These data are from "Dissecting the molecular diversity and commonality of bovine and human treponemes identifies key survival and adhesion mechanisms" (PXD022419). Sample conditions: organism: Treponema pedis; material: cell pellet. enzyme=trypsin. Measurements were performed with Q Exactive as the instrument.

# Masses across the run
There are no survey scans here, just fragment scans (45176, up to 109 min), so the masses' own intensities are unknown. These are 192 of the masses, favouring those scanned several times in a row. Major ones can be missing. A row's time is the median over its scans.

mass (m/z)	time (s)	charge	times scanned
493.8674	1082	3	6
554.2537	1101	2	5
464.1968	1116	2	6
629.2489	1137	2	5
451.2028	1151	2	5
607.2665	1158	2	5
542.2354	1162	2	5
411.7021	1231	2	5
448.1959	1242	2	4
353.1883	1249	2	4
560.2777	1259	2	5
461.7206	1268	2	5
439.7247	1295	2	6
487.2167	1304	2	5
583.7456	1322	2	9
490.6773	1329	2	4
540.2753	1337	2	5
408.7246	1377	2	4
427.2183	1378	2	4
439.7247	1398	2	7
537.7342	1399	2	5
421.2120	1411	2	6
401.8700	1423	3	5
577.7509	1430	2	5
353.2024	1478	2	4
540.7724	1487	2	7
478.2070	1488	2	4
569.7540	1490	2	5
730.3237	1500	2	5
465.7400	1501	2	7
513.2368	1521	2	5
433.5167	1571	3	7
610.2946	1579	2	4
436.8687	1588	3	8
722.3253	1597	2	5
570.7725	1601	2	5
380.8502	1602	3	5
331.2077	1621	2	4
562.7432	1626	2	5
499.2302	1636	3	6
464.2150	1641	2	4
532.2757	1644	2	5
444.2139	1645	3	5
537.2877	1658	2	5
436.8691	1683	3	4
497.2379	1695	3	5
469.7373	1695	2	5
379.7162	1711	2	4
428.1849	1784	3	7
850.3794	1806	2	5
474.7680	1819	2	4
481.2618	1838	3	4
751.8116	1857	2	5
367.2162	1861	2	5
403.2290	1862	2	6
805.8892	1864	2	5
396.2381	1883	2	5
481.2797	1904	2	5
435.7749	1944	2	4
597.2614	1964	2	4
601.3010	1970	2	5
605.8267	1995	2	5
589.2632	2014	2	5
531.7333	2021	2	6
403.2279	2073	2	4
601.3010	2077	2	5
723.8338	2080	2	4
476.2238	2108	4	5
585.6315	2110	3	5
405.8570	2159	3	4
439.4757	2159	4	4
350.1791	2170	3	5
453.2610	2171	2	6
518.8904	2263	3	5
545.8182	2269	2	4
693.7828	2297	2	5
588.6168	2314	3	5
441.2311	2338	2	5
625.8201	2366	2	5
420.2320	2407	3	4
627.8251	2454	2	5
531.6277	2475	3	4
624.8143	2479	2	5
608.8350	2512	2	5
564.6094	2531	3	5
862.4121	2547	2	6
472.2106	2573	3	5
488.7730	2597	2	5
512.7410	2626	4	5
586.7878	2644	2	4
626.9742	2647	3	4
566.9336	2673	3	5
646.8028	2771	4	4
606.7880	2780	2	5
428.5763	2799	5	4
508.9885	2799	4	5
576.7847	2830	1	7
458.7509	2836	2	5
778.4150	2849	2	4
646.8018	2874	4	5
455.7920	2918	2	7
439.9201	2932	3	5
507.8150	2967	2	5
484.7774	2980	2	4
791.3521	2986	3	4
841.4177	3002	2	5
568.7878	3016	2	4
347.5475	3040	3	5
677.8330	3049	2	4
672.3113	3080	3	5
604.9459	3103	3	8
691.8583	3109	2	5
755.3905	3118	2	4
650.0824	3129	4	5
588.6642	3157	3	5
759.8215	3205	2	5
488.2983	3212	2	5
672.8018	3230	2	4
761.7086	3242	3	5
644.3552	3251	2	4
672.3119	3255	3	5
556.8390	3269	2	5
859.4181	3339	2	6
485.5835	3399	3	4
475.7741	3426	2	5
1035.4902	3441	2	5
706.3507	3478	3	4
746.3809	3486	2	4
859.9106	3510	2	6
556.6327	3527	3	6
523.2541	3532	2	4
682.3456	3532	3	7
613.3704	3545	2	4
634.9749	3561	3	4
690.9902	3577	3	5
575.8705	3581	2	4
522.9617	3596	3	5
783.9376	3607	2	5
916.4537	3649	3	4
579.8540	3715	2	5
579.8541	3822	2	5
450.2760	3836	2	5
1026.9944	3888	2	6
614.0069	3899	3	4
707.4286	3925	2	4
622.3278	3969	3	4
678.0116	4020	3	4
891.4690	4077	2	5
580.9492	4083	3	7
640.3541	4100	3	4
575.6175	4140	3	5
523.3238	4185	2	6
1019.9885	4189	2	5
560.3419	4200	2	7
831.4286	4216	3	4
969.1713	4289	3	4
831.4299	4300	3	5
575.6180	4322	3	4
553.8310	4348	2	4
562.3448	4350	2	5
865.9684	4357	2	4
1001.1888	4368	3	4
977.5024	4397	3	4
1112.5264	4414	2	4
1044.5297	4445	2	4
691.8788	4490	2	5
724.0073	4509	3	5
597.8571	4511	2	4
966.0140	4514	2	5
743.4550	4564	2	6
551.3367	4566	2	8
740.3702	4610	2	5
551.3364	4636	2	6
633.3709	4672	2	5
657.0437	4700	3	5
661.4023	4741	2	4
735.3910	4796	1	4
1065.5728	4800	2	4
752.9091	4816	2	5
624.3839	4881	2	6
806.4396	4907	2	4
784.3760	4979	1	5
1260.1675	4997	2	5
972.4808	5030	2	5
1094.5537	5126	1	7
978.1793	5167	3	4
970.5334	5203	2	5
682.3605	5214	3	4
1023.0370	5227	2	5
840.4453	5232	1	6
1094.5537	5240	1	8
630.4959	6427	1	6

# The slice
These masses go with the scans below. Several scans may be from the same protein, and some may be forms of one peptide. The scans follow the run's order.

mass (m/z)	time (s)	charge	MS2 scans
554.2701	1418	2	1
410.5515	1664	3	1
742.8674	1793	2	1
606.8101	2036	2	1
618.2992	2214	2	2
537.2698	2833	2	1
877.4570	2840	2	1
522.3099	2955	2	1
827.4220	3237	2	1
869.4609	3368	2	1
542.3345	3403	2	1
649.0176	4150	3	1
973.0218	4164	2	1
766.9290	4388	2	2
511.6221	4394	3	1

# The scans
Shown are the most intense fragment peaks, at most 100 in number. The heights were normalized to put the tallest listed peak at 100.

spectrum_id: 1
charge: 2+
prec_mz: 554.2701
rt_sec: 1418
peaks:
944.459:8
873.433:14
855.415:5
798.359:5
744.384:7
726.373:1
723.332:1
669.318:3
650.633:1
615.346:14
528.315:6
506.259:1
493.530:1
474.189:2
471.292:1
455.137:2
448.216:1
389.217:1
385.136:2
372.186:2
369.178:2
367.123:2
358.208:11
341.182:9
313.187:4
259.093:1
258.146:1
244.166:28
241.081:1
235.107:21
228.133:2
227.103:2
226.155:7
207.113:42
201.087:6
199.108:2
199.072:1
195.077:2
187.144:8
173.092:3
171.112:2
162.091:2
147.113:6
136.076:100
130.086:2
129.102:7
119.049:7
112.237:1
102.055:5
Top candidate: YAEESGLNPK
Conf.: 99%
From: 3-hydroxyacid dehydrogenase (TPE_2051, S5ZW25, Treponema pedis)
Ion assignments: immonium Y (136.076), a2 (207.113), y2 (244.166), b2 (235.107), y8 (873.433), y6 (615.346), y3 (358.208), y3-NH3 (341.182), y9 (944.459), y1-H2O (129.102), y7 (744.384), y2-H2O (226.155), y5 (528.315), internal-AE (201.087), y1 (147.113), y8-H2O (855.415), immonium E (102.055), internal-AE-CO (173.092), y1-NH3 (130.086), internal-LN (228.133), internal-SGLN (372.186), internal-GL (171.112), internal-EE (259.093), internal-EE-H2O (241.081), internal-SGL (258.146), y4 (471.292), y7-H2O (726.373)

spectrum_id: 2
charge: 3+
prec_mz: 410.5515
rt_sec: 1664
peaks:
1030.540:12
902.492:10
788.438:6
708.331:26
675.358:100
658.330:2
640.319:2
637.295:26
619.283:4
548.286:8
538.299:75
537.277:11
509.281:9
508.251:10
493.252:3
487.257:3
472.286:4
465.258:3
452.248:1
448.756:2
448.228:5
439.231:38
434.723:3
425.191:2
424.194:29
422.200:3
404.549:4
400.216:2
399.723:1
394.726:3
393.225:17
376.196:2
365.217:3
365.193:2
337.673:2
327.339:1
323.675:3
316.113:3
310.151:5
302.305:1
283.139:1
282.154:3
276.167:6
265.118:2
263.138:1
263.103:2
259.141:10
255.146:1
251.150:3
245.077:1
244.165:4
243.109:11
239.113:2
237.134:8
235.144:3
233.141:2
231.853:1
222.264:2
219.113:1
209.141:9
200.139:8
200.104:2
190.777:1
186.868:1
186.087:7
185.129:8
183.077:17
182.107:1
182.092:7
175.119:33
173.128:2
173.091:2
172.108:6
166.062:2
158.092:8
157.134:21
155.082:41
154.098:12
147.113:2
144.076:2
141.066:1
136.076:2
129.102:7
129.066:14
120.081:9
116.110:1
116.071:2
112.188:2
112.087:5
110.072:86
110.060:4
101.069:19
Top candidate: QAGANLHVYTR
Conf.: 99%
From: 3-hydroxyacid dehydrogenase (TPE_2051, S5ZW25, Treponema pedis)
Ion assignments: y5 (675.358), immonium H (110.072), y4 (538.299), y3 (439.231), y1 (175.119), b5-H2O (424.194), a1 (101.069), b2-NH3 (183.077), internal-AG (129.066), y9 (1030.540), b6-H2O (537.277), internal-GAN (243.109), y2-NH3 (259.141), y7 (902.492), internal-HV-CO (209.141), internal-HV (237.134), y1-NH3 (158.092), b2-H2O (182.092), internal-AN (186.087), y6 (788.438), a2 (172.108), y2 (276.167), b4-H2O (310.151), immonium R-NH3 (112.087), p-H2O^3 (404.549), internal-VY-CO (235.144), y6^2 (394.726), y3-NH3 (422.200), internal-LH (251.150), y5-NH3 (658.330), internal-YT (265.118), b3-H2O (239.113), b2 (200.104), b7-H2O^2 (337.673), internal-NLH (365.193), immonium Y (136.076), internal-VY (263.138)
Probable co-eluting peptide: LAEDFAR, 2+, precursor 411.21. Ions: b2 (185.129), y3 (393.225), y4 (508.251), y5 (637.295), y6 (708.331)

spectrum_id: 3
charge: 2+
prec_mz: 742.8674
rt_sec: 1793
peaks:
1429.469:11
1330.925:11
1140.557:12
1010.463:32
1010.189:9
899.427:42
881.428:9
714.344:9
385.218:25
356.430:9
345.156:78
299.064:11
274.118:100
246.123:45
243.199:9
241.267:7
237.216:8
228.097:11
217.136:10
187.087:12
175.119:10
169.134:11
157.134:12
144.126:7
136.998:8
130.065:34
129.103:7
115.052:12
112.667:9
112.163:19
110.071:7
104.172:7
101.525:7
Top candidate: SWALQGGAGSGQHTK
Conf.: 90%
From: 3-hydroxyacid dehydrogenase (TPE_2051, S5ZW25, Treponema pedis)
Ion assignments: b2 (274.118), b3 (345.156), a2 (246.123), y10 (899.427), y11-NH3 (1010.463), y3 (385.218), y12 (1140.557), y10-H2O (881.428), y7 (714.344), immonium H (110.071), y1-H2O (129.103)

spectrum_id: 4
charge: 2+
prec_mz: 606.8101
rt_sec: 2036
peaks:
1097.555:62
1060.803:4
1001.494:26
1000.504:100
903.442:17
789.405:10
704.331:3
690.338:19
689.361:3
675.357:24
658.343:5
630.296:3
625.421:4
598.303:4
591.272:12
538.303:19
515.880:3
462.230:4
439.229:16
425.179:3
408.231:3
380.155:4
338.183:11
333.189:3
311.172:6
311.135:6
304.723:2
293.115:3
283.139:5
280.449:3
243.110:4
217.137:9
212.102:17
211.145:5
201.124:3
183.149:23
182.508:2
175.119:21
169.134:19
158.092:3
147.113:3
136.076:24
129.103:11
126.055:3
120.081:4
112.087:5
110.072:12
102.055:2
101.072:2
Compared with scan 2, this peptide measures about 17.03 Da lighter. The peaks in common include that scan's y1, y3, y4 and y5.
Top candidate: [-17.0265]-QAGANLHVYTR
Conf.: 99%
From: 3-hydroxyacid dehydrogenase (TPE_2051, S5ZW25, Treponema pedis)
Ion assignments: y5 (675.357), immonium Y (136.076), y1 (175.119), y4 (538.303), a3 (212.102), y3 (439.229), immonium H (110.072), y5^2 (338.183), b4 (311.135), a4 (283.139), immonium R-NH3 (112.087), p-NH3^2 (598.303), internal-GAN (243.110), b5 (425.179), y1-NH3 (158.092), immonium Q (101.072)
Probable co-eluting peptide: LPPNVVEESAR, 2+, precursor 605.83. Ions: b2 (211.145), y3 (333.189), y4 (462.230), y5 (591.272), y6 (690.338), y9 (1000.504), y10 (1097.555)

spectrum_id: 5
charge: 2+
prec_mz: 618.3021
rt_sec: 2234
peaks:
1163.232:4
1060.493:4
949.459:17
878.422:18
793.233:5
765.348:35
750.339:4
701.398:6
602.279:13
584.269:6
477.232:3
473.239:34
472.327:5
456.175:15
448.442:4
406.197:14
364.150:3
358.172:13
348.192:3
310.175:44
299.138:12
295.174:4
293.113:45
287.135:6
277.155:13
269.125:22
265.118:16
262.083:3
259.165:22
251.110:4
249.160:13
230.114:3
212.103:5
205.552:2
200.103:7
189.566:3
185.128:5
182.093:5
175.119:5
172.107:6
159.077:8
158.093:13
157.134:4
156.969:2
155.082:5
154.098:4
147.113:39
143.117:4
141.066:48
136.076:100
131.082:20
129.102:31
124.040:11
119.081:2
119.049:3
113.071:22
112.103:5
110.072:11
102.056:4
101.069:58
Top candidate: GTQALYEYYK
Conf.: 99%
From: 3-hydroxyacid dehydrogenase (TPE_2051, S5ZW25, Treponema pedis)
Ion assignments: immonium Y (136.076), b2-H2O (141.066), internal-YE (293.113), y2 (310.175), y1 (147.113), y5 (765.348), y3 (473.239), y1-H2O (129.102), b3-H2O (269.125), a2 (131.082), y6 (878.422), y7 (949.459), internal-YE-CO (265.118), internal-YEY (456.175), internal-LYE (406.197), y4 (602.279), internal-LY (277.155), b4 (358.172), internal-LY-CO (249.160), b2 (159.077), internal-QA (200.103), b3 (287.135), y4-H2O (584.269), internal-QA-CO (172.107), internal-AL (185.128), internal-TQ-H2O (212.103), immonium E (102.056), y8-NH3 (1060.493), internal-AL-CO (157.134), internal-ALY (348.192), internal-ALYE (477.232), internal-TQ (230.114)

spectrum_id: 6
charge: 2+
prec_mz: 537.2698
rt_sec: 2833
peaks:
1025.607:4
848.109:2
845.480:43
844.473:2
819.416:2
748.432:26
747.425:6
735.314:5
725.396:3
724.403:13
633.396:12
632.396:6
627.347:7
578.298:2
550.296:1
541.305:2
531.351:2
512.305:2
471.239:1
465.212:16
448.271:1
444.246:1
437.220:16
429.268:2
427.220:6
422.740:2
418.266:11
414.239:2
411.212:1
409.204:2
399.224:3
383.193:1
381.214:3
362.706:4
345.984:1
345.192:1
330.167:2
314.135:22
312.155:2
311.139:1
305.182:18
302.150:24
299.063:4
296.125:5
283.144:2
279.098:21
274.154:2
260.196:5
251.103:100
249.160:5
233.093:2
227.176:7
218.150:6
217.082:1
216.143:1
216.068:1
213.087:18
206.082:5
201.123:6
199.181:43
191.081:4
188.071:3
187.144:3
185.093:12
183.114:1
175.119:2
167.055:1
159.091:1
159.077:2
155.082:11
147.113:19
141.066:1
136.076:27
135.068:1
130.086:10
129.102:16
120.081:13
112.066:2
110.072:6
Top candidate: DYAPGFYIK
Conf.: 95%
From: 3-hydroxyacid dehydrogenase (TPE_2051, S5ZW25, Treponema pedis)
Ion assignments: a2 (251.103), immonium Y (136.076), internal-PGF (302.150), b2 (279.098), y1 (147.113), internal-PGFY (465.212), y1-H2O (129.102), immonium F (120.081), y6 (724.403), y1-NH3 (130.086), y5 (627.347), y2 (260.196), y6^2 (362.706), internal-PGFYI (578.298), y8-NH3^2 (471.239)

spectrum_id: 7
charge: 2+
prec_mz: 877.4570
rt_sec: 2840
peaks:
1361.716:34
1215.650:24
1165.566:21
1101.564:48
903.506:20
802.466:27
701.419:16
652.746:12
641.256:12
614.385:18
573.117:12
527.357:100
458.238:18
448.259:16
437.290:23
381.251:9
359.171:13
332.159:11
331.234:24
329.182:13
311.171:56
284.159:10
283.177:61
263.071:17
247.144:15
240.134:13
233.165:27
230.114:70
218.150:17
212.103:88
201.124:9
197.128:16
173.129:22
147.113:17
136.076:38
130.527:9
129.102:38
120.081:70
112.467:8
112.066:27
Top candidate: AGTVFIDM[+15.9949]TTSSPVLAK
Conf.: 99%
From: 3-hydroxyacid dehydrogenase (TPE_2051, S5ZW25, Treponema pedis)
Ion assignments: y5 (527.357), b3-H2O (212.103), b3 (230.114), immonium F (120.081), b4-H2O (311.171), y1-H2O (129.102), y8 (802.466), y3 (331.234), y6 (614.385), b5-H2O (458.238), internal-DM[+15.9949] (263.071), y1 (147.113), y2 (218.150), y7 (701.419), internal-PV (197.128), internal-VF (247.144), b4 (329.182), internal-SPV (284.159), internal-PVLA (381.251), y2-NH3 (201.124)

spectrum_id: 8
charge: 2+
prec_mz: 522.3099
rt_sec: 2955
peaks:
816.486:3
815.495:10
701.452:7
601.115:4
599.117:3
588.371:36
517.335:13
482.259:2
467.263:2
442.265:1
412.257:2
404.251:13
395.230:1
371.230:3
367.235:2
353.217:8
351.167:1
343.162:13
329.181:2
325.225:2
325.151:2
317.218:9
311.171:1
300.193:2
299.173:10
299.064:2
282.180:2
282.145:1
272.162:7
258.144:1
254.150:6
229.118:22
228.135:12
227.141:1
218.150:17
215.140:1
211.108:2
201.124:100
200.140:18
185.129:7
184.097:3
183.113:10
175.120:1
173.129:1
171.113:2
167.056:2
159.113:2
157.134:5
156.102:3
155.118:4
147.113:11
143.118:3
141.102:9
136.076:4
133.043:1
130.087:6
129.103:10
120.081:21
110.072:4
Top candidate: DLNIALSVAK
Conf.: 99%
From: 3-hydroxyacid dehydrogenase (TPE_2051, S5ZW25, Treponema pedis)
Ion assignments: a2 (201.124), y6 (588.371), b2 (229.118), y2-H2O (200.140), y2 (218.150), b3 (343.162), y4 (404.251), y5 (517.335), internal-LN (228.135), y1 (147.113), y1-H2O (129.103), internal-NIA (299.173), y8 (815.495), y3 (317.218), y7 (701.452), internal-IA (185.129), internal-ALS (272.162), y1-NH3 (130.087), internal-ALS-H2O (254.150), internal-IA-CO (157.134), internal-VA-CO (143.118), internal-ALSV (371.230), y3-NH3 (300.193), b2-H2O (211.108), b3-H2O (325.151), internal-VA (171.113), internal-LNIA (412.257), internal-SVA (258.144)

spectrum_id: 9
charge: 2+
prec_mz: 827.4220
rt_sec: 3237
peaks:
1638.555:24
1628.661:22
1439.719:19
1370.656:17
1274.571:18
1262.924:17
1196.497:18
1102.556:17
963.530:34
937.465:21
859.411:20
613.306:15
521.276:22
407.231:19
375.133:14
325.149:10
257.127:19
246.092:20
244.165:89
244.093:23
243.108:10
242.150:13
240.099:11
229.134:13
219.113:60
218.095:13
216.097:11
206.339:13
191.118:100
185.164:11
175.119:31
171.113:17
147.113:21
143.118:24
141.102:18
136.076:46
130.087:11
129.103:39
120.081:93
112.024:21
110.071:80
Top candidate: AFENMVGIATVNYPK
Conf.: 90%
From: CN hydrolase domain-containing protein (HMPREF9195_00974, A0AA87NMD6, Treponema medium)
Ion assignments: a2 (191.118), immonium F (120.081), y2 (244.165), b2 (219.113), immonium Y (136.076), y1-H2O (129.103), internal-GI-CO (143.118), internal-EN (244.093), y4 (521.276), y1 (147.113), internal-NM (246.092), y3 (407.231), internal-GI (171.113), internal-ENM (375.133), internal-GIA (242.150), internal-NM-CO (218.095), internal-EN-CO (216.097), y1-NH3 (130.087)

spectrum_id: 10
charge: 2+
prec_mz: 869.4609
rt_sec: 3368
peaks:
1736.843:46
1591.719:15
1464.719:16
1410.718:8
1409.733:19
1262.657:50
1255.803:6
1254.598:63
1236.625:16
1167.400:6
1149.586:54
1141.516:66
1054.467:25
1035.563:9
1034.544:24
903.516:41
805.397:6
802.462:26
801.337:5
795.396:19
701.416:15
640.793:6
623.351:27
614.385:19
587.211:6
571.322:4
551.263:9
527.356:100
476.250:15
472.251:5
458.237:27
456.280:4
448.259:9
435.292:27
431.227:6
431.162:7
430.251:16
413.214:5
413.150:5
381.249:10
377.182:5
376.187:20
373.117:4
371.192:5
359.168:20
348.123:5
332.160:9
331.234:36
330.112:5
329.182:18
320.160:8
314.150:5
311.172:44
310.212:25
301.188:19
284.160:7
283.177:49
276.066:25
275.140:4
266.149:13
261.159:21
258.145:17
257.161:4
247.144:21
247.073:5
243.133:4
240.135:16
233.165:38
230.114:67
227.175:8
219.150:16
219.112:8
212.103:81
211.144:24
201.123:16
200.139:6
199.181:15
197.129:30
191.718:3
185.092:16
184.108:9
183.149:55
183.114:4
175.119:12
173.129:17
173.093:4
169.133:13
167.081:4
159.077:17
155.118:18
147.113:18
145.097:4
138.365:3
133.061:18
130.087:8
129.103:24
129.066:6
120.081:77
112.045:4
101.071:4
Against scan 7, this peptide measures about 15.99 Da lighter. The peaks in common include that scan's b3, b4, y1, y3, y5, y6, y7 and y8.
Top candidate: AGTVFIDMTTSSPVLAK
Conf.: 99%
From: 3-hydroxyacid dehydrogenase (TPE_2051, S5ZW25, Treponema pedis)
Ion assignments: y5 (527.356), b3-H2O (212.103), immonium F (120.081), b3 (230.114), y11 (1149.586), y12 (1262.657), b4-H2O (311.172), y9 (903.516), internal-FI-CO (233.165), y3 (331.234), internal-PV (197.129), b5-H2O (458.237), y8 (802.462), internal-PVL (310.212), y10 (1034.544), y1-H2O (129.103), internal-FI (261.159), internal-VF (247.144), internal-FID (376.187), a4 (301.188), y6 (614.385), y13 (1409.733), y1 (147.113), b4 (329.182), internal-GTV (258.145), internal-GT (159.077), internal-VF-CO (219.150), internal-SP (185.092), internal-GTV-H2O (240.135), y2-NH3 (201.123), y7 (701.416), b5 (476.250), internal-PV-CO (169.133), internal-SPV-H2O (266.149), internal-PVLA (381.249), y1-NH3 (130.087), internal-SPV (284.160), b2 (129.066), y2-H2O (200.139), internal-DMT-H2O (330.112), internal-DMT (348.123), internal-SSPV (371.192), internal-DM (247.073), b6-H2O (571.322), internal-SP-H2O (167.081), a2 (101.071)

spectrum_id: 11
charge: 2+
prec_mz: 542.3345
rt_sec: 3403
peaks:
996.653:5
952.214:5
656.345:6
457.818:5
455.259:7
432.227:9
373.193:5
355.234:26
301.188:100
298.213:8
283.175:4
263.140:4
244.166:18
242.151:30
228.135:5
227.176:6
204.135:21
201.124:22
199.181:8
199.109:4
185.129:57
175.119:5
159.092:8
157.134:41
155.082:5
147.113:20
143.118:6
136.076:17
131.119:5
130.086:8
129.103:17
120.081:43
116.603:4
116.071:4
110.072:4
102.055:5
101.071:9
Top candidate: IALLQLMPGK
Conf.: 99%
From: a variant or close relative of CN hydrolase domain-containing protein (HMPREF9195_00974, A0AA87NMD6, Treponema medium)
Ion assignments: y3 (301.188), b2 (185.129), a2 (157.134), internal-LQ (242.151), internal-LLQ (355.234), y2 (204.135), y1 (147.113), y1-H2O (129.103), immonium Q (101.071), y4 (432.227), y1-NH3 (130.086), b3 (298.213), internal-LL-CO (199.181), y6-NH3 (656.345), internal-LL (227.176), internal-PG (155.082), internal-QLM (373.193), y3-H2O (283.175)

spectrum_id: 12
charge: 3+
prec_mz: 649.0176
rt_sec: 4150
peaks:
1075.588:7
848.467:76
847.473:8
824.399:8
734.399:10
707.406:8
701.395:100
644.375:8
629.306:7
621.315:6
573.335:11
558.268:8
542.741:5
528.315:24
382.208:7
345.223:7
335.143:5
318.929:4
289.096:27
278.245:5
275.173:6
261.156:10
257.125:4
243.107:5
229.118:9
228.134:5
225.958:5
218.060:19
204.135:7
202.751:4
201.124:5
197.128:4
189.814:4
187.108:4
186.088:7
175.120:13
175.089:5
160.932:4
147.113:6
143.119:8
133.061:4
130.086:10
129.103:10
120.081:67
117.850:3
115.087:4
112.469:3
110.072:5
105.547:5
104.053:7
Top candidate: MANQIAVAANLFGAVEAVR
Conf.: 99%
From: 3-hydroxyacid dehydrogenase (TPE_2051, S5ZW25, Treponema pedis)
Ion assignments: y7 (701.395), y8 (848.467), immonium F (120.081), y1 (175.120), y5 (573.335), internal-VE (229.118), b5 (558.268), y6 (644.375), b6 (629.306), y10 (1075.588), immonium M (104.053), y3 (345.223), internal-AN (186.088), a2 (175.089), internal-VE-CO (201.124), internal-NQ (243.107), internal-NL (228.134), internal-AAN (257.125)

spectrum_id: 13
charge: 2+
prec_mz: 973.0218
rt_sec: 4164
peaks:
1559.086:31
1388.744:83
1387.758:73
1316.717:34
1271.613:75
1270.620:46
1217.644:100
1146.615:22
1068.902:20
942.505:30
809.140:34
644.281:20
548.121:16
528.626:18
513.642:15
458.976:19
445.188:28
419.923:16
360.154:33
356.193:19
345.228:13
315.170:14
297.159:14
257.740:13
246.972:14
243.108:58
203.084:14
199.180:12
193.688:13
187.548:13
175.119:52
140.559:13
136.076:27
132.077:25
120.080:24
Top candidate: MANQIAVAANLFGAVEAVR
Conf.: 90%
From: 3-hydroxyacid dehydrogenase (TPE_2051, S5ZW25, Treponema pedis)
Ion assignments: y12 (1217.644), y14 (1387.758), y1 (175.119), y13 (1316.717), b4 (445.188), immonium F (120.080), y11 (1146.615), internal-NQI (356.193), b2 (203.084), y3 (345.228)

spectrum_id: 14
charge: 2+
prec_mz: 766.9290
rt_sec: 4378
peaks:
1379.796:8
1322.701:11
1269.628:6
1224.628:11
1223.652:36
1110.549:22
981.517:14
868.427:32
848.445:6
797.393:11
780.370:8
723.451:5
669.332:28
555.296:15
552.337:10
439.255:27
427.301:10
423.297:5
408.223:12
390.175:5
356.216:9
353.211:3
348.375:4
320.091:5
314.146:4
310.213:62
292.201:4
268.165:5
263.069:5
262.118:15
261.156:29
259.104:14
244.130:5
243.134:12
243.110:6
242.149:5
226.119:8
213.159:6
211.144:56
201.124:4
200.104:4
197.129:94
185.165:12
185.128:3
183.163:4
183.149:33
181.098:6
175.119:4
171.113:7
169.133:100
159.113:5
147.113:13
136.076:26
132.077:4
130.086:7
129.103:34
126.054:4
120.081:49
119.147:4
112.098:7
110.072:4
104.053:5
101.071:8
Top candidate: IPVLELAQNFFNK
Conf.: 99%
From: 3-hydroxyacid dehydrogenase (TPE_2051, S5ZW25, Treponema pedis)
Ion assignments: internal-PV-CO (169.133), internal-PV (197.129), b3 (310.213), b2 (211.144), immonium F (120.081), y10 (1223.652), y1-H2O (129.103), a2 (183.149), y7 (868.427), y2 (261.156), y5 (669.332), internal-PVLE (439.255), y9 (1110.549), y4 (555.296), internal-NF (262.118), y8 (981.517), y1 (147.113), internal-VL-CO (185.165), y3 (408.223), internal-LE (243.134), y6 (797.393), y11 (1322.701), b5 (552.337), internal-LEL (356.216), y6-NH3 (780.370), immonium Q (101.071), y1-NH3 (130.086), internal-VL (213.159), internal-QN (243.110), b4 (423.297), y2-NH3 (244.130), internal-QNF (390.175), internal-AQ (200.104), internal-AQN (314.146), b3-H2O (292.201), internal-LA (185.128)

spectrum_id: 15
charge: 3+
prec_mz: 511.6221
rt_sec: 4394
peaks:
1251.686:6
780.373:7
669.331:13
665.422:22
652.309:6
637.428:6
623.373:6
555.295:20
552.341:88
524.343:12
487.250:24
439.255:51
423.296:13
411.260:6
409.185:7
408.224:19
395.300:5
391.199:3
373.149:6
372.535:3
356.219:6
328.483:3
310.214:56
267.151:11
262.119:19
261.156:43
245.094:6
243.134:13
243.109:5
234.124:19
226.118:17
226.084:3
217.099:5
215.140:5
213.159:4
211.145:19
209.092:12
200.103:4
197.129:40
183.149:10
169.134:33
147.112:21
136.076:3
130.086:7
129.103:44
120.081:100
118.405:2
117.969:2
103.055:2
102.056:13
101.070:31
The same neutral mass as scan 14, in a different charge state and at about the same time. Shared peaks include scan 14's b3, b4, b5, y1, y2, y3, y4 and y5.
Top candidate: IPVLELAQNFFNK
Conf.: 99%
From: 3-hydroxyacid dehydrogenase (TPE_2051, S5ZW25, Treponema pedis)
Ion assignments: immonium F (120.081), b5 (552.341), b3 (310.214), internal-PVLE (439.255), y1-H2O (129.103), y2 (261.156), internal-PV (197.129), internal-PV-CO (169.134), immonium Q (101.070), b6 (665.422), y1 (147.112), y4 (555.295), internal-NF (262.119), y3 (408.224), b2 (211.145), internal-NF-CO (234.124), b4 (423.296), internal-LE (243.134), immonium E (102.056), y5 (669.331), a5 (524.343), a2 (183.149), y6-NH3 (780.373), internal-NFF (409.185), y1-NH3 (130.086), y5-NH3 (652.309), internal-LEL (356.219), a6 (637.428), internal-PVLELA (623.373), internal-QN (243.109), a4 (395.300), internal-LE-CO (215.140), internal-AQ (200.103), internal-VL (213.159), y3-NH3 (391.199)

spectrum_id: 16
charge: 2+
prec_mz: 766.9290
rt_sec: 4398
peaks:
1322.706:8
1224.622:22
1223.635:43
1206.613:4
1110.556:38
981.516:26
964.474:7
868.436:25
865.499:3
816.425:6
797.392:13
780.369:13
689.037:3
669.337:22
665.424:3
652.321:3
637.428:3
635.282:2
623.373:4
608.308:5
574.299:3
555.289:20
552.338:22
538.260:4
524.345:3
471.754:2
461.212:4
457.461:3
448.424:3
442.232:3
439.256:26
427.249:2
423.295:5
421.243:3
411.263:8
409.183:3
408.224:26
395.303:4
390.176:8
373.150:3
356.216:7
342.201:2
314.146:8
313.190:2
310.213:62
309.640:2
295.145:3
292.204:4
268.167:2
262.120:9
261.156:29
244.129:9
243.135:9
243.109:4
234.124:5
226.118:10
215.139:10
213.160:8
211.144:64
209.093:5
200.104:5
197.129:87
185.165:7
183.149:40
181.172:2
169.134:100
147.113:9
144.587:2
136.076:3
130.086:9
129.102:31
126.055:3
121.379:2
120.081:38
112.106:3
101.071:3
The same precursor as scan 14 and at about the same time. Recurring here: that scan's y4, y5, y6, y7, y8, y9, y10 and y11.
Top candidate: IPVLELAQNFFNK
Conf.: 99%
From: 3-hydroxyacid dehydrogenase (TPE_2051, S5ZW25, Treponema pedis)
Ion assignments: internal-PV-CO (169.134), internal-PV (197.129), b2 (211.144), b3 (310.213), y10 (1223.635), a2 (183.149), immonium F (120.081), y9 (1110.556), y1-H2O (129.102), y2 (261.156), y8 (981.516), internal-PVLE (439.256), y3 (408.224), y7 (868.436), y5 (669.337), b5 (552.338), y4 (555.289), y6 (797.392), y6-NH3 (780.369), internal-LE-CO (215.139), y2-NH3 (244.129), y1 (147.113), y1-NH3 (130.086), internal-LE (243.135), internal-NF (262.120), internal-QNF (390.176), internal-AQN (314.146), internal-VL (213.160), y11 (1322.706), internal-LEL (356.216), internal-VL-CO (185.165), internal-NF-CO (234.124), b4 (423.295), internal-AQ (200.104), internal-AQNF (461.212), internal-QN (243.109), internal-PVLELA (623.373), b3-H2O (292.204), a4 (395.303), y10-NH3 (1206.613), y4-NH3 (538.260), immonium Q (101.071), internal-FF (295.145), a5 (524.345), internal-ELAQ (442.232), a6 (637.428), b6 (665.424), internal-VLE (342.201), internal-LAQ (313.190)

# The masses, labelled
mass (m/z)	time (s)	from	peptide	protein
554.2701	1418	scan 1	YAEESGLNPK	3-hydroxyacid dehydrogenase (S5ZW25)
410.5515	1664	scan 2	QAGANLHVYTR	3-hydroxyacid dehydrogenase (S5ZW25)
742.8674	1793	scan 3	SWALQGGAGSGQHTK	3-hydroxyacid dehydrogenase (S5ZW25)
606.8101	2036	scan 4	[-17.0265]-QAGANLHVYTR	3-hydroxyacid dehydrogenase (S5ZW25)
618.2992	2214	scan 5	GTQALYEYYK	3-hydroxyacid dehydrogenase (S5ZW25)
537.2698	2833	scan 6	DYAPGFYIK	3-hydroxyacid dehydrogenase (S5ZW25)
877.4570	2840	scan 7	AGTVFIDM[+15.9949]TTSSPVLAK	3-hydroxyacid dehydrogenase (S5ZW25)
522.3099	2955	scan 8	DLNIALSVAK	3-hydroxyacid dehydrogenase (S5ZW25)
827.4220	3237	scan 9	AFENMVGIATVNYPK	CN hydrolase domain-containing protein (A0AA87NMD6)
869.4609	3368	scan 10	AGTVFIDMTTSSPVLAK	3-hydroxyacid dehydrogenase (S5ZW25)
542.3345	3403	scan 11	IALLQLMPGK	a variant or close relative of CN hydrolase domain-containing protein (A0AA87NMD6)
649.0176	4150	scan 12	MANQIAVAANLFGAVEAVR	3-hydroxyacid dehydrogenase (S5ZW25)
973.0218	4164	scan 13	MANQIAVAANLFGAVEAVR	3-hydroxyacid dehydrogenase (S5ZW25)
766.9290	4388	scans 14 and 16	IPVLELAQNFFNK	3-hydroxyacid dehydrogenase (S5ZW25)
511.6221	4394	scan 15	IPVLELAQNFFNK	3-hydroxyacid dehydrogenase (S5ZW25)

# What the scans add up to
- Scans 1, 2, 3, 4, 5, 6, 7, 8, 10, 12, 13, 14, 15 and 16: 9 peptides of 3-hydroxyacid dehydrogenase (TPE_2051, S5ZW25, Treponema pedis). These scans cover residues 26-36, 91-107, 161-204, 231-239, 244-253, 259-271 and 281-290 of its 292 residues.
- Scans 9 and 11: 2 peptides of CN hydrolase domain-containing protein (HMPREF9195_00974, A0AA87NMD6, Treponema medium) or of its close relatives.